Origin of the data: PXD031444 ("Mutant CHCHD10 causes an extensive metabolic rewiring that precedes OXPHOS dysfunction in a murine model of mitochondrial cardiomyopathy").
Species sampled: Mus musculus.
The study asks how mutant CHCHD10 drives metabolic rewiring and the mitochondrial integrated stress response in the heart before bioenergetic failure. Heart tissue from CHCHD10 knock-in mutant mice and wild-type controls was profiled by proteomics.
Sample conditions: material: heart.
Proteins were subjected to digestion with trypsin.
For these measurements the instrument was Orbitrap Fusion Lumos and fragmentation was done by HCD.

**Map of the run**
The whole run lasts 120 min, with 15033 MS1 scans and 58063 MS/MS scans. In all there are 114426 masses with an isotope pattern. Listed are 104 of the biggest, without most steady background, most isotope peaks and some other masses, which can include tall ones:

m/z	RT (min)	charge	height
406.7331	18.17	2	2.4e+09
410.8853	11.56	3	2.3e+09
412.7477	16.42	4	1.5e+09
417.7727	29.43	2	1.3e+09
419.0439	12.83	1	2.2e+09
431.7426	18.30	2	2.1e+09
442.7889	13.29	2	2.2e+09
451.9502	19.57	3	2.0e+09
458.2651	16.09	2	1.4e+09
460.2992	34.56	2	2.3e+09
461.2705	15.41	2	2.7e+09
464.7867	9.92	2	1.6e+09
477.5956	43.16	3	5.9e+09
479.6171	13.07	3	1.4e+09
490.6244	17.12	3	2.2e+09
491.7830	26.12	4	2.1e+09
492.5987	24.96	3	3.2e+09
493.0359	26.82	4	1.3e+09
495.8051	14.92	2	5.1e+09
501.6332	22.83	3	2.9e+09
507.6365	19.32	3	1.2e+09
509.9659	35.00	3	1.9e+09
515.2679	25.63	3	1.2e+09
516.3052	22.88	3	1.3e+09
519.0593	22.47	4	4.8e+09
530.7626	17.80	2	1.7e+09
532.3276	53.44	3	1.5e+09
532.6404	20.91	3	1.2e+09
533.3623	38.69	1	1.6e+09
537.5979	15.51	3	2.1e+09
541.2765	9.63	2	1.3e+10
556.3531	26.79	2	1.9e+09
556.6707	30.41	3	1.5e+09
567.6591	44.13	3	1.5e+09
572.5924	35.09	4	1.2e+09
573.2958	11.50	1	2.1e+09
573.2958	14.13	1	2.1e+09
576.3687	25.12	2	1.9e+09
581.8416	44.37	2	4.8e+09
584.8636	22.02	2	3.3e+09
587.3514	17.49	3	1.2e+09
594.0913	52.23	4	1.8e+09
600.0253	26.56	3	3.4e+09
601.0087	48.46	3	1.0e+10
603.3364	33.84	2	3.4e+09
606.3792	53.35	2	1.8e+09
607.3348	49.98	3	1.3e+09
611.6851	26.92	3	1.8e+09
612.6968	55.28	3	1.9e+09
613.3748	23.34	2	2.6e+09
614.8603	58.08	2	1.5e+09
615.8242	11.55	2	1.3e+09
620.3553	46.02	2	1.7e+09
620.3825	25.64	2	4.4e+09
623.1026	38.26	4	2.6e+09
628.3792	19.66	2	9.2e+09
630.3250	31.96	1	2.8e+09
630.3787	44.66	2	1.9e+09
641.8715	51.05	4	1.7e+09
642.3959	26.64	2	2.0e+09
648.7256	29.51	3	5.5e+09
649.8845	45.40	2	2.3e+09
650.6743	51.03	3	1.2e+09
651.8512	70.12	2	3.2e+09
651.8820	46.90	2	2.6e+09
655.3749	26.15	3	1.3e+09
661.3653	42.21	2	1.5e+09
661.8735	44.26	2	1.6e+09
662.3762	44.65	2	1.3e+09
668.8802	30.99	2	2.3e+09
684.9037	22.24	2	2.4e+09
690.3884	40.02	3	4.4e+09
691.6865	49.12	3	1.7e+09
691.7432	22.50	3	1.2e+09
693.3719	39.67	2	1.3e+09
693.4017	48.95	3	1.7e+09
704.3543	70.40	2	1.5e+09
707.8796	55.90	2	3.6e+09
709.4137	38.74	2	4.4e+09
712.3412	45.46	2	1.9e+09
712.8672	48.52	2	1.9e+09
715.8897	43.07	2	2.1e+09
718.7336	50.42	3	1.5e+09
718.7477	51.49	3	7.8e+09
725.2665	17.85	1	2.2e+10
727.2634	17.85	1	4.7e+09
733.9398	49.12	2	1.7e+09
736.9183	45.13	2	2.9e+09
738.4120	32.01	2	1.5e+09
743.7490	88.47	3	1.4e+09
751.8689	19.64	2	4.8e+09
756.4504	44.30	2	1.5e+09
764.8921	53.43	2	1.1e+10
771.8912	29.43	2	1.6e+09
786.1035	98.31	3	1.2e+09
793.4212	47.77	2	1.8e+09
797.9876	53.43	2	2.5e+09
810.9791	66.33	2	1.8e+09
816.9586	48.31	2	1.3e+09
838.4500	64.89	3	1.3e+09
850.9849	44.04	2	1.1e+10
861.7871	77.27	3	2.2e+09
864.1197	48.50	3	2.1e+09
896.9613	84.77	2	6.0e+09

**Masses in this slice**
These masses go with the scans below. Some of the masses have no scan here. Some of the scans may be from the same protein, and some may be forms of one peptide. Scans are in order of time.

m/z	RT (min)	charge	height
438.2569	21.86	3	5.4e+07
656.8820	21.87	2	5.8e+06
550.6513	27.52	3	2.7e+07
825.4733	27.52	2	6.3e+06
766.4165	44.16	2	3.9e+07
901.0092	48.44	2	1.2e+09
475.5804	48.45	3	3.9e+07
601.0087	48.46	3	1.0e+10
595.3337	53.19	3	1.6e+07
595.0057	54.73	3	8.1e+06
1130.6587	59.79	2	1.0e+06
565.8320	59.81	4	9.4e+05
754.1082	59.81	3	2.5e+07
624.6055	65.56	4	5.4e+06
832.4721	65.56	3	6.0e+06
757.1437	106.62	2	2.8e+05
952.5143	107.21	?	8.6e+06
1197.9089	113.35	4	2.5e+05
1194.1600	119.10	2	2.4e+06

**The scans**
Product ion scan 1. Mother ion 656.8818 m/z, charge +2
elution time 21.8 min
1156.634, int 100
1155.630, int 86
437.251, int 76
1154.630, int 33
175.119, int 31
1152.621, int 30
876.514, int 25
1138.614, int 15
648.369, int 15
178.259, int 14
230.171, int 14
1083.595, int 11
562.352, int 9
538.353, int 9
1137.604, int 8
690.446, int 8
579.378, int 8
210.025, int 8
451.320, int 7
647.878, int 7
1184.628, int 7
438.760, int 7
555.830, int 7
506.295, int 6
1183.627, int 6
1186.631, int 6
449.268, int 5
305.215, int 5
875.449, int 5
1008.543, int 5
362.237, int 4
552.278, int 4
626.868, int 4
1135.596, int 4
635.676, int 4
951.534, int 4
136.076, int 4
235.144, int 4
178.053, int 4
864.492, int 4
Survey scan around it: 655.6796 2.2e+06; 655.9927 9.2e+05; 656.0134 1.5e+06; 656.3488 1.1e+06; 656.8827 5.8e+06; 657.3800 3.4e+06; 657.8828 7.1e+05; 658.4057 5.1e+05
Peaks accounted for: y1 +R 175.119, y3 +YV 437.251, y4 +D 552.278, b4 690.446, b6 +AD 876.514, b6²⁺ 438.760, precursor-H2O²⁺ 647.878, precursor-NH3²⁺ 648.369, imm(Y) 136.076, intact tag 305.215
Ranked matches:
1. GSLK[TMTpro]ADYVR (probable, 95%)
From: Myosin regulatory light chain 2, ventricular/cardiac muscle isoform (Myl2, P51667)

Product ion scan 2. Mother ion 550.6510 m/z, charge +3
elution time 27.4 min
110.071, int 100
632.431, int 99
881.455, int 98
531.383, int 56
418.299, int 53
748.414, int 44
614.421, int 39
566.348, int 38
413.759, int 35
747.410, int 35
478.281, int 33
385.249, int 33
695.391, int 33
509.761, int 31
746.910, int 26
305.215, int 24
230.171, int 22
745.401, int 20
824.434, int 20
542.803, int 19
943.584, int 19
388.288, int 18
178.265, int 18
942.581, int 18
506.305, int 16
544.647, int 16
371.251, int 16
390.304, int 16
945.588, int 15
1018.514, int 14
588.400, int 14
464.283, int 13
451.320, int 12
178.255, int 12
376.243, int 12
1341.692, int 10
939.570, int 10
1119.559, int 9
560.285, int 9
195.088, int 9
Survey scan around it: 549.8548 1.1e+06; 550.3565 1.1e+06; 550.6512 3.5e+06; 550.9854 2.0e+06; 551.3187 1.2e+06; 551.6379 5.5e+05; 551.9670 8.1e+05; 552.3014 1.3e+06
Peaks accounted for: y2 +K[TMTpro]D 566.348, y3 +E 695.391, y4 +E 824.434, y5 +G 881.455, y6 +H 1018.514, y6²⁺ 509.761, y7 +T 1119.559, y7²⁺ 560.285, b1 +[TMTpro]-I 418.299, b2 +I 531.383, b3 +T 632.431, b4²⁺ +H 385.249, b5²⁺ +G 413.759, b6²⁺ +E 478.281, b7²⁺ +E 542.803, b3-H2O 614.421, b4-H2O²⁺ 376.243, a1 390.304, precursor-H2O³⁺ 544.647, HG internal 195.088, GEEK[TMTpro] internal 748.414, imm(H) 110.071, intact tag 305.215
Ranked matches:
1. [TMTpro]-IITHGEEK[TMTpro]D (confident, 99%)
From: Myosin regulatory light chain 2, ventricular/cardiac muscle isoform (Myl2, P51667)

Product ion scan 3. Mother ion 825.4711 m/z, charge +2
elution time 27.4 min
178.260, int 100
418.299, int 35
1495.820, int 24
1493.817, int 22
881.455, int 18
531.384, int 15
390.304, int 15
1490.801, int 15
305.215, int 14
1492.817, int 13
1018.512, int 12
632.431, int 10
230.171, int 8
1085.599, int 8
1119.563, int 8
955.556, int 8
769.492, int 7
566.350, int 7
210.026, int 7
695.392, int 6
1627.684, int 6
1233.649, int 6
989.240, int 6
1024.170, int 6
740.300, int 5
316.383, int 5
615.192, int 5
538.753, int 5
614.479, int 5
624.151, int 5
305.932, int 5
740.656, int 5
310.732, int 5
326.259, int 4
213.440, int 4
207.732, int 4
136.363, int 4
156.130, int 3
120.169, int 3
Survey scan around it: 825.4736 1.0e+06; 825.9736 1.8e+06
The same neutral mass as scan 2, in a different charge state and at about the same time. Shared peaks include scan 2's b1, b2, b3, y2, y3, y5, y6 and y7.
Peaks accounted for: y2 +K[TMTpro]D 566.350, y3 +E 695.392, y5 +GE 881.455, y6 +H 1018.512, y7 +T 1119.563, b1 +[TMTpro]-I 418.299, b2 +I 531.384, b3 +T 632.431, b4 +H 769.492, b6 +GE 955.556, a1 390.304, intact tag 305.215
Ranked matches:
1. [TMTpro]-IITHGEEK[TMTpro]D (confident, 99%)
From: Myosin regulatory light chain 2, ventricular/cardiac muscle isoform (Myl2, P51667)

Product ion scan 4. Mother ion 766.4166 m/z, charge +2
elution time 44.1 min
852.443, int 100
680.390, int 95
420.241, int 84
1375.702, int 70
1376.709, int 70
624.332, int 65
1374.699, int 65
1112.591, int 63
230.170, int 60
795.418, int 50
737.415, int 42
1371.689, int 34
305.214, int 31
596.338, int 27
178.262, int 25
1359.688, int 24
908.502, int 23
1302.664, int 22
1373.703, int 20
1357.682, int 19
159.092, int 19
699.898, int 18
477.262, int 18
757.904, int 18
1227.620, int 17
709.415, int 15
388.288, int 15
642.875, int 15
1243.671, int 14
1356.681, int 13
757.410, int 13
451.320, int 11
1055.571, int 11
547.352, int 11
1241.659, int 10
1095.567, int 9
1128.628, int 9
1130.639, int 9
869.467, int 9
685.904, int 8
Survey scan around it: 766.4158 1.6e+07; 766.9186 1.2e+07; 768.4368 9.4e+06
Peaks accounted for: y3 +K[TMTpro]ND 680.390, y4 +D 795.418, y5 +I 908.502, y6 +F 1055.571, y7 +G 1112.591, b1 +[TMTpro]-D 420.241, b2 +G 477.262, b3 +F 624.332, b4 +I 737.415, b5 +D 852.443, b6²⁺ +K[TMTpro] 642.875, b7²⁺ +N 699.898, y7-NH3 1095.567, a3 596.338, precursor-H2O²⁺ 757.410, precursor-NH3²⁺ 757.904, K[TMTpro]N internal 547.352, intact tag 305.214
Ranked matches:
1. [TMTpro]-DGFIDK[TMTpro]ND (confident, 99%)
From: Myosin regulatory light chain 2, ventricular/cardiac muscle isoform (Myl2, P51667)

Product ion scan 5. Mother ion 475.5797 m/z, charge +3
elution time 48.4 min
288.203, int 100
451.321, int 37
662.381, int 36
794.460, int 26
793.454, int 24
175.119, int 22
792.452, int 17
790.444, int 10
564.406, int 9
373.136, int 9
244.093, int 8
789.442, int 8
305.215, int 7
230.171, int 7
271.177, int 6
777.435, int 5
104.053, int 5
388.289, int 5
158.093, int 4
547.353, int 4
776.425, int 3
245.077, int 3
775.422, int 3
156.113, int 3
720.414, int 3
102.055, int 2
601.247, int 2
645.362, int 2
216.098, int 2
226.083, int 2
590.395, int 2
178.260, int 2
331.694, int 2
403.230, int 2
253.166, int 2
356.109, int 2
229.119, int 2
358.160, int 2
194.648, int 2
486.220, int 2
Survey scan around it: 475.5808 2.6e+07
Peaks accounted for: y1 +K[TMTpro] 451.321, y2 +I 564.406, b2 +NE 244.093, b3 +E 373.136, b4 +I 486.220, b5 +D 601.247, b2-H2O 226.083, b3-NH3 356.109, a2 216.098, imm(E) 102.055, imm(M) 104.053, intact tag 305.215
Ranked matches:
1. NEEIDEMIK[TMTpro] (confident, 99%)
From: Myosin regulatory light chain 2, ventricular/cardiac muscle isoform (Myl2, P51667)

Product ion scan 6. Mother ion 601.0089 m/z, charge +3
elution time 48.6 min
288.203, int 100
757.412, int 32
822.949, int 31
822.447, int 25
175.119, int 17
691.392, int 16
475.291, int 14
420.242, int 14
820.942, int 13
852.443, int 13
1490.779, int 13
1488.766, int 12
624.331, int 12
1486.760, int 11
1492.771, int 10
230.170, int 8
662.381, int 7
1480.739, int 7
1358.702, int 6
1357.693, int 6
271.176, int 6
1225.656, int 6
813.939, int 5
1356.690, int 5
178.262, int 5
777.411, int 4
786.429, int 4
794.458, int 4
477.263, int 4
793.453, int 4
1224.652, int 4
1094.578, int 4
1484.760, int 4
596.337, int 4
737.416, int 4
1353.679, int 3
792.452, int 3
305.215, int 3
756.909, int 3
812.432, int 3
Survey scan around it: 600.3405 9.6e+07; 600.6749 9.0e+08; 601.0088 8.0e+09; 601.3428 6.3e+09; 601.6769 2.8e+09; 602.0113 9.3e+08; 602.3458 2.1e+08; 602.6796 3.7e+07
Against scan 4, this peptide measures about 269.19 Da heavier. The peaks in common include scan 4's b1, b2, b3, b4 and b5.
Peaks accounted for: y1 +R 175.119, y2 +L 288.203, y5²⁺ +K[TMTpro]ND 475.291, y9²⁺ 691.392, b1 +[TMTpro]-D 420.242, b2 +G 477.263, b3 +F 624.331, b4 +I 737.416, b5 +D 852.443, b8²⁺ +K[TMTpro]ND 757.412, y2-NH3 271.176, a3 596.337, DK[TMTpro]N internal 662.381, DK[TMTpro]ND internal 777.411, intact tag 305.215
Ranked matches:
1. [TMTpro]-DGFIDK[TMTpro]NDLR (confident, 99%)
From: Myosin regulatory light chain 2, ventricular/cardiac muscle isoform (Myl2, P51667)

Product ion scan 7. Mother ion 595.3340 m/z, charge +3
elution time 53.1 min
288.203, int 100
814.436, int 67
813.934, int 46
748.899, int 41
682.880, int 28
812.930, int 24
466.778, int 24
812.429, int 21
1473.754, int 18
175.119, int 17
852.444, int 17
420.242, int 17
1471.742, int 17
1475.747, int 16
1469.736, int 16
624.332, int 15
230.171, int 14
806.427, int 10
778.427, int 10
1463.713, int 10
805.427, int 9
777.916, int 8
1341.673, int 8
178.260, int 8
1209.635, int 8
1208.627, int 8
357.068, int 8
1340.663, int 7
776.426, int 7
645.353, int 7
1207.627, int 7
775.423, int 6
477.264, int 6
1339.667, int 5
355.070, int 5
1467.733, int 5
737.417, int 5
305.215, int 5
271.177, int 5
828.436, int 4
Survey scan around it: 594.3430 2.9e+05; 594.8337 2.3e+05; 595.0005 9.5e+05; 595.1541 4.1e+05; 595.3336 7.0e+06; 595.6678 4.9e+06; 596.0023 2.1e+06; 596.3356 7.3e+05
Against scan 6, this peptide measures about 17.02 Da lighter. Shared peaks include scan 6's b1, b2, b3, b4, b5, y1 and y2. Moved by the same mass, divided by the ion's charge: that scan's b8²⁺ to 748.899, y5²⁺ to 466.778, y9²⁺ to 682.880.
Peaks accounted for: y1 +R 175.119, y2 +L 288.203, y5²⁺ +K[TMTpro]N[Ammonia-loss]D 466.778, y9²⁺ 682.880, b1 +[TMTpro]-D 420.242, b2 +G 477.264, b3 +F 624.332, b4 +I 737.417, b5 +D 852.444, b8²⁺ +K[TMTpro]N[Ammonia-loss]D 748.899, y2-NH3 271.177, DK[TMTpro]N[Ammonia-loss] internal 645.353, intact tag 305.215
Ranked matches:
1. [TMTpro]-DGFIDK[TMTpro]N[Ammonia-loss]DLR (likely, 75%)
From: Myosin regulatory light chain 2, ventricular/cardiac muscle isoform (Myl2, P51667), if the peptide is right

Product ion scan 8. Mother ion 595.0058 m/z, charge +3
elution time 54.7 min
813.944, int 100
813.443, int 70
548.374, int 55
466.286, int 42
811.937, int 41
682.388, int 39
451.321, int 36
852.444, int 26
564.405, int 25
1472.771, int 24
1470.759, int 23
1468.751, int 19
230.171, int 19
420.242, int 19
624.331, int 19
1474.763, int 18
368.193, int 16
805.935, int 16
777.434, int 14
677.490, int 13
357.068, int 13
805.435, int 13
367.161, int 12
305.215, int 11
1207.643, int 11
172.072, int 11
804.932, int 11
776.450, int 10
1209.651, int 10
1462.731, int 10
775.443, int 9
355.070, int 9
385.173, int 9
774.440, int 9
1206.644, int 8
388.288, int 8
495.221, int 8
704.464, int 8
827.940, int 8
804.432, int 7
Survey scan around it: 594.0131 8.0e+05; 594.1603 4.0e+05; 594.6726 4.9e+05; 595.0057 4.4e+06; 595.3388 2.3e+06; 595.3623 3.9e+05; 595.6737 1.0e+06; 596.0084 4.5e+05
Peaks accounted for: y5²⁺ 466.286, y9²⁺ 682.388, b1 +[TMTpro]-D 420.242, b3 +GF 624.331, b5 +ID 852.444, y3-NH3 368.193, intact tag 305.215
Ranked matches:
1. [TMTpro]-DGFIDK[TMTpro]ND[Dehydrated]LR (unlikely, 35%)
From: Myosin regulatory light chain 2, ventricular/cardiac muscle isoform (Myl2, P51667), if the peptide is right

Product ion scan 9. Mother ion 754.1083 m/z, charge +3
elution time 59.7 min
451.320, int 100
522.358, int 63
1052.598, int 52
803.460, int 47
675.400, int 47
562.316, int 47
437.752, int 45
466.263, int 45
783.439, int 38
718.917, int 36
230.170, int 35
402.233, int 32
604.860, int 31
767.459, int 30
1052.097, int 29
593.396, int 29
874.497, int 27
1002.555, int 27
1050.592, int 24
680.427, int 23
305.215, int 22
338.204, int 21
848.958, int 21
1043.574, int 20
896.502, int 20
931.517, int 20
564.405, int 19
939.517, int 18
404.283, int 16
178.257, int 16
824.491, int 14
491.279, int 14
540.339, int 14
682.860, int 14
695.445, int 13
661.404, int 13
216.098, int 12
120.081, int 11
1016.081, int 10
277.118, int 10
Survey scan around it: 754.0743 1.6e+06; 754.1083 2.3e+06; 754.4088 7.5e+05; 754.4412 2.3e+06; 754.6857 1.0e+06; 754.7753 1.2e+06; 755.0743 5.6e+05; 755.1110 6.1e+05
Peaks accounted for: y1 +K[TMTpro] 451.320, y2 +I 564.405, y3 +M 695.445, y4 +E 824.491, y5 +D 939.517, y6 +I 1052.598, b1 +[TMTpro]-V 404.283, b4²⁺ +K[TMTpro]NE 540.339, b5²⁺ +E 604.860, b6²⁺ +I 661.404, b7²⁺ +D 718.917, b8²⁺ +E 783.439, b9²⁺ +M 848.958, b10-H2O²⁺ 896.502, intact tag 305.215
Ranked matches:
1. [TMTpro]-VK[TMTpro]NEEIDEMIK[TMTpro] (confident, 99%)
From: Myosin regulatory light chain 2, ventricular/cardiac muscle isoform (Myl2, P51667)

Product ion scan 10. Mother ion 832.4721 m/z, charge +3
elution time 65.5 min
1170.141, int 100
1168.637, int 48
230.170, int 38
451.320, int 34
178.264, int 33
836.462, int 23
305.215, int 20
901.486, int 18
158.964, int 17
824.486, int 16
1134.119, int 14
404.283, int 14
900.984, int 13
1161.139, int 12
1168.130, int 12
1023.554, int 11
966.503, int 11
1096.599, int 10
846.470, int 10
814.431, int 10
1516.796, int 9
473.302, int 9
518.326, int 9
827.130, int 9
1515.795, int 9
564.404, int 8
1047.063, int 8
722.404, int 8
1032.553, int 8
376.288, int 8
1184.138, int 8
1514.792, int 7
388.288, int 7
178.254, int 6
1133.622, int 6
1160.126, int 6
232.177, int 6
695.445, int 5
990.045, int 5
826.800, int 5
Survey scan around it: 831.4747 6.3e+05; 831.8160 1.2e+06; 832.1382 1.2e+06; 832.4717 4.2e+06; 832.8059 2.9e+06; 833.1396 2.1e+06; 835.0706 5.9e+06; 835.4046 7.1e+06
Relative to scan 9, the neutral mass is about 235.09 Da heavier. Shared peaks include scan 9's b1, y1, y2, y3 and y4. Shifted by that mass, divided by the ion's charge: scan 9's b7²⁺ to 836.462 (b9²⁺ here), b8²⁺ to 900.984 (b10²⁺ here), b9²⁺ to 966.503 (b11²⁺ here).
Peaks accounted for: y1 +K[TMTpro] 451.320, y2 +I 564.404, y3 +M 695.445, y4 +E 824.486, b1 +[TMTpro]-V 404.283, b2 +N 518.326, b9²⁺ 836.462, b10²⁺ +E 900.984, b11²⁺ +M 966.503, a1 376.288, precursor-NH3³⁺ 826.800, intact tag 305.215, precursor-NH3³⁺ isotope 827.130, b10²⁺ isotope 901.486
Ranked matches:
1. [TMTpro]-VNVK[TMTpro]NEEIDEMIK[TMTpro] with a sodium ion in place of a proton (+21.982 Da) (unlocalised) (probable, 90%)
From: Myosin regulatory light chain 2, ventricular/cardiac muscle isoform (Myl2, P51667)

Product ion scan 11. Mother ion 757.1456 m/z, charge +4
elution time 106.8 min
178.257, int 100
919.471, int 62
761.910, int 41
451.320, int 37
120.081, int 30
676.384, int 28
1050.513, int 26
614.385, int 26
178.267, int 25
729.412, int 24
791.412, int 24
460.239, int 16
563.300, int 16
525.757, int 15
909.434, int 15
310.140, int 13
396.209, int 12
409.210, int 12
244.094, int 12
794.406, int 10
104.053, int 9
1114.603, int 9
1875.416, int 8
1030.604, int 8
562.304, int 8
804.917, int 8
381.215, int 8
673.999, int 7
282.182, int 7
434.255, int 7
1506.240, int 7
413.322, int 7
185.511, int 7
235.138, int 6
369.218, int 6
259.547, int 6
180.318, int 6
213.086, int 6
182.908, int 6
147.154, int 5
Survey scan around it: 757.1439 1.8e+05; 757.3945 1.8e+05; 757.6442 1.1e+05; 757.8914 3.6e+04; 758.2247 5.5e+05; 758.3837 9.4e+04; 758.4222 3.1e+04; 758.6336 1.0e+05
Peaks accounted for: y1 +K[TMTpro] 451.320, y2 +Y 614.385, y3 +D 729.412, y7 1114.603, b1 +[TMTpro]-E 434.255, b2 +E 563.300, b3 +I 676.384, b4 +D 791.412, b5 +Q 919.471, b6 +M 1050.513, PD internal 213.086, DQ internal 244.094, imm(M) 104.053, imm(F) 120.081
Ranked matches:
1. [TMTpro]-EEIDQMFAAFP[Oxidation]PDVTGNLDYK[TMTpro] picked at isotope +1 (possible, 40%)
2. [TMTpro]-EEIDQMFAAFPP[Oxidation]DVTGNLDYK[TMTpro] picked at isotope +1 (possible, 40%)
3. [TMTpro]-EEIDQM[Oxidation]FAAFPPDVTGNLDYK[TMTpro] picked at isotope +1 (unlikely, 10%)
From: Myosin regulatory light chain 2, ventricular/cardiac muscle isoform (Myl2, P51667)

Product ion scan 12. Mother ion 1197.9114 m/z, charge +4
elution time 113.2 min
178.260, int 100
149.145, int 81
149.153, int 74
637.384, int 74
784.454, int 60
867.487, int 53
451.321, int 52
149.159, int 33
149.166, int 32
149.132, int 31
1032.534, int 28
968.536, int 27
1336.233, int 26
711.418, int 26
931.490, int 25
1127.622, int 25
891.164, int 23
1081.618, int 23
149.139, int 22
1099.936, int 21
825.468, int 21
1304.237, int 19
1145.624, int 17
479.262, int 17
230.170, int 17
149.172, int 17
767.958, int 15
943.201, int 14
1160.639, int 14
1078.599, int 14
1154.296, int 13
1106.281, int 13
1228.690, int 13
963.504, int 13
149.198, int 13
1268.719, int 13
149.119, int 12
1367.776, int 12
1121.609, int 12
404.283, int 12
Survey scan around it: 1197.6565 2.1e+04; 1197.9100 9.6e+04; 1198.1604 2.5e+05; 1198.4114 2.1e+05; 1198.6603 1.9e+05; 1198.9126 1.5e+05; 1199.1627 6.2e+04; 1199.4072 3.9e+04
Peaks accounted for: y1 +K[TMTpro] 451.321, y3 +GE 637.384, y4 +F 784.454, y5 +M[Oxidation] 931.490, y6 +T 1032.534, y7 +L 1145.624, b1 +[TMTpro]-V 404.283, b7²⁺ 711.418, b8²⁺ +I 767.958, b9²⁺ +D 825.468, b11²⁺ +EM[Oxidation] 963.504, b14³⁺ +IK[TMTpro]E 867.487, b15²⁺ +A 1336.233, b15³⁺ 891.164, y6-CH4SO 968.536, y7-CH4SO 1081.618, y7-H2O 1127.622, y8-CH4SO 1228.690, PGPIN internal 479.262
Ranked matches:
1. [TMTpro]-VNVK[TMTpro]NEEIDEM[Oxidation]IK[TMTpro]EAPGPINFTVFLTM[Oxidation]FGEK[TMTpro] (probable, 90%)
From: Myosin regulatory light chain 2, ventricular/cardiac muscle isoform (Myl2, P51667)

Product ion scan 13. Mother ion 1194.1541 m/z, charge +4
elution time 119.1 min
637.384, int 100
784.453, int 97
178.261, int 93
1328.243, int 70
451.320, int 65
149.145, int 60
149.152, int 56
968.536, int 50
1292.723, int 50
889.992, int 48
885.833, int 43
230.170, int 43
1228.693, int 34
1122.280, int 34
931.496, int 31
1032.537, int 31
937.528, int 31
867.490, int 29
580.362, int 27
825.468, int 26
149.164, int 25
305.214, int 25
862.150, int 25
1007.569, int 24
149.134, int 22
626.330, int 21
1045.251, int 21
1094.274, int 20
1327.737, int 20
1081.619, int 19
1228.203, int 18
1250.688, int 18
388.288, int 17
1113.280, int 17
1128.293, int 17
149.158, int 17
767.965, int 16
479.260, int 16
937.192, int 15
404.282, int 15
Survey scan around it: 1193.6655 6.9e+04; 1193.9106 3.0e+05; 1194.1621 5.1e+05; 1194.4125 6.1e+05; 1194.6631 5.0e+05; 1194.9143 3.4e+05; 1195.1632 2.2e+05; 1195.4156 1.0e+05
Against scan 12, this peptide measures about 15.03 Da lighter. Shared peaks include that scan's b1, b8²⁺, b9²⁺, y1, y3, y4, y5 and y6.
Peaks accounted for: y1 +K[TMTpro] 451.320, y2 +E 580.362, y3 +G 637.384, y4 +F 784.453, y5 +M[Oxidation] 931.496, y6 +T 1032.537, b1 +[TMTpro]-V 404.282, b8²⁺ 767.965, b9²⁺ +D 825.468, b10²⁺ +E 889.992, b13²⁺ +MIK[TMTpro] 1228.203, b14²⁺ +E 1292.723, b14³⁺ 862.150, b15²⁺ +A 1328.243, b15³⁺ 885.833, b17³⁺ +PG 937.192, b22³⁺ 1128.293, y5-CH4SO 867.490, y6-CH4SO 968.536, y7-CH4SO 1081.619, y8-CH4SO 1228.693, intact tag 305.214, b17³⁺ isotope 937.528
Ranked matches:
1. [TMTpro]-VNVK[TMTpro]NEEIDEMIK[TMTpro]EAPGPIN[Deamidated]FTVFLTM[Oxidation]FGEK[TMTpro] (likely, 70%)
2. [TMTpro]-VNVK[TMTpro]NEEIDEMIK[TMTpro]EAPGPINFTVFLTM[Oxidation]FGEK[TMTpro] picked at isotope +1 (unlikely, 20%)
From: Myosin regulatory light chain 2, ventricular/cardiac muscle isoform (Myl2, P51667)

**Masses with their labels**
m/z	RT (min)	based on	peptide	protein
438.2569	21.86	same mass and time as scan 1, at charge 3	GSLK[TMTpro]ADYVR	Myl2
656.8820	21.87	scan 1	GSLK[TMTpro]ADYVR	Myl2
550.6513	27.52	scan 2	[TMTpro]-IITHGEEK[TMTpro]D	Myl2
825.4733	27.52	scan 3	[TMTpro]-IITHGEEK[TMTpro]D	Myl2
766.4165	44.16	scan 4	[TMTpro]-DGFIDK[TMTpro]ND	Myl2
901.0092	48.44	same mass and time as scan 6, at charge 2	[TMTpro]-DGFIDK[TMTpro]NDLR	Myl2
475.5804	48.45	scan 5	NEEIDEMIK[TMTpro]	Myl2
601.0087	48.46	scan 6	[TMTpro]-DGFIDK[TMTpro]NDLR	Myl2
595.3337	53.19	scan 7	[TMTpro]-DGFIDK[TMTpro]N[Ammonia-loss]DLR (uncertain)	Myl2, if the peptide is right
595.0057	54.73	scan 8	[TMTpro]-DGFIDK[TMTpro]ND[Dehydrated]LR (only a guess)	Myl2, if the peptide is right
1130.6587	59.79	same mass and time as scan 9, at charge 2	[TMTpro]-VK[TMTpro]NEEIDEMIK[TMTpro]	Myl2
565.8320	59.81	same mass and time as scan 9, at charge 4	[TMTpro]-VK[TMTpro]NEEIDEMIK[TMTpro]	Myl2
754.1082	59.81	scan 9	[TMTpro]-VK[TMTpro]NEEIDEMIK[TMTpro]	Myl2
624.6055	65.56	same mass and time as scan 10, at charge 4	[TMTpro]-VNVK[TMTpro]NEEIDEMIK[TMTpro] and a sodium ion in place of a proton (+21.982 Da), position not fixed by the fragments	Myl2
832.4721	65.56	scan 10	[TMTpro]-VNVK[TMTpro]NEEIDEMIK[TMTpro] with a sodium ion in place of a proton (+21.982 Da) (unlocalised)	Myl2
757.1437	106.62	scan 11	[TMTpro]-EEIDQMFAAFP[Oxidation]PDVTGNLDYK[TMTpro] picked at isotope +1 (site uncertain)	Myl2
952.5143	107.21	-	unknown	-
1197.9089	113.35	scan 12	[TMTpro]-VNVK[TMTpro]NEEIDEM[Oxidation]IK[TMTpro]EAPGPINFTVFLTM[Oxidation]FGEK[TMTpro]	Myl2
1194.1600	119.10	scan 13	[TMTpro]-VNVK[TMTpro]NEEIDEMIK[TMTpro]EAPGPIN[Deamidated]FTVFLTM[Oxidation]FGEK[TMTpro] (uncertain)	Myl2

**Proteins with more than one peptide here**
- Scans 1, 2, 3, 4, 5, 6, 9, 10, 11, 12 and 13: 9 peptides of Myosin regulatory light chain 2, ventricular/cardiac muscle isoform (Myl2, P51667). These scans cover residues 41-50, 59-89, 112-120, 133-153 and 158-166 of its 166 residues. Scans 7 and 8 may belong here too.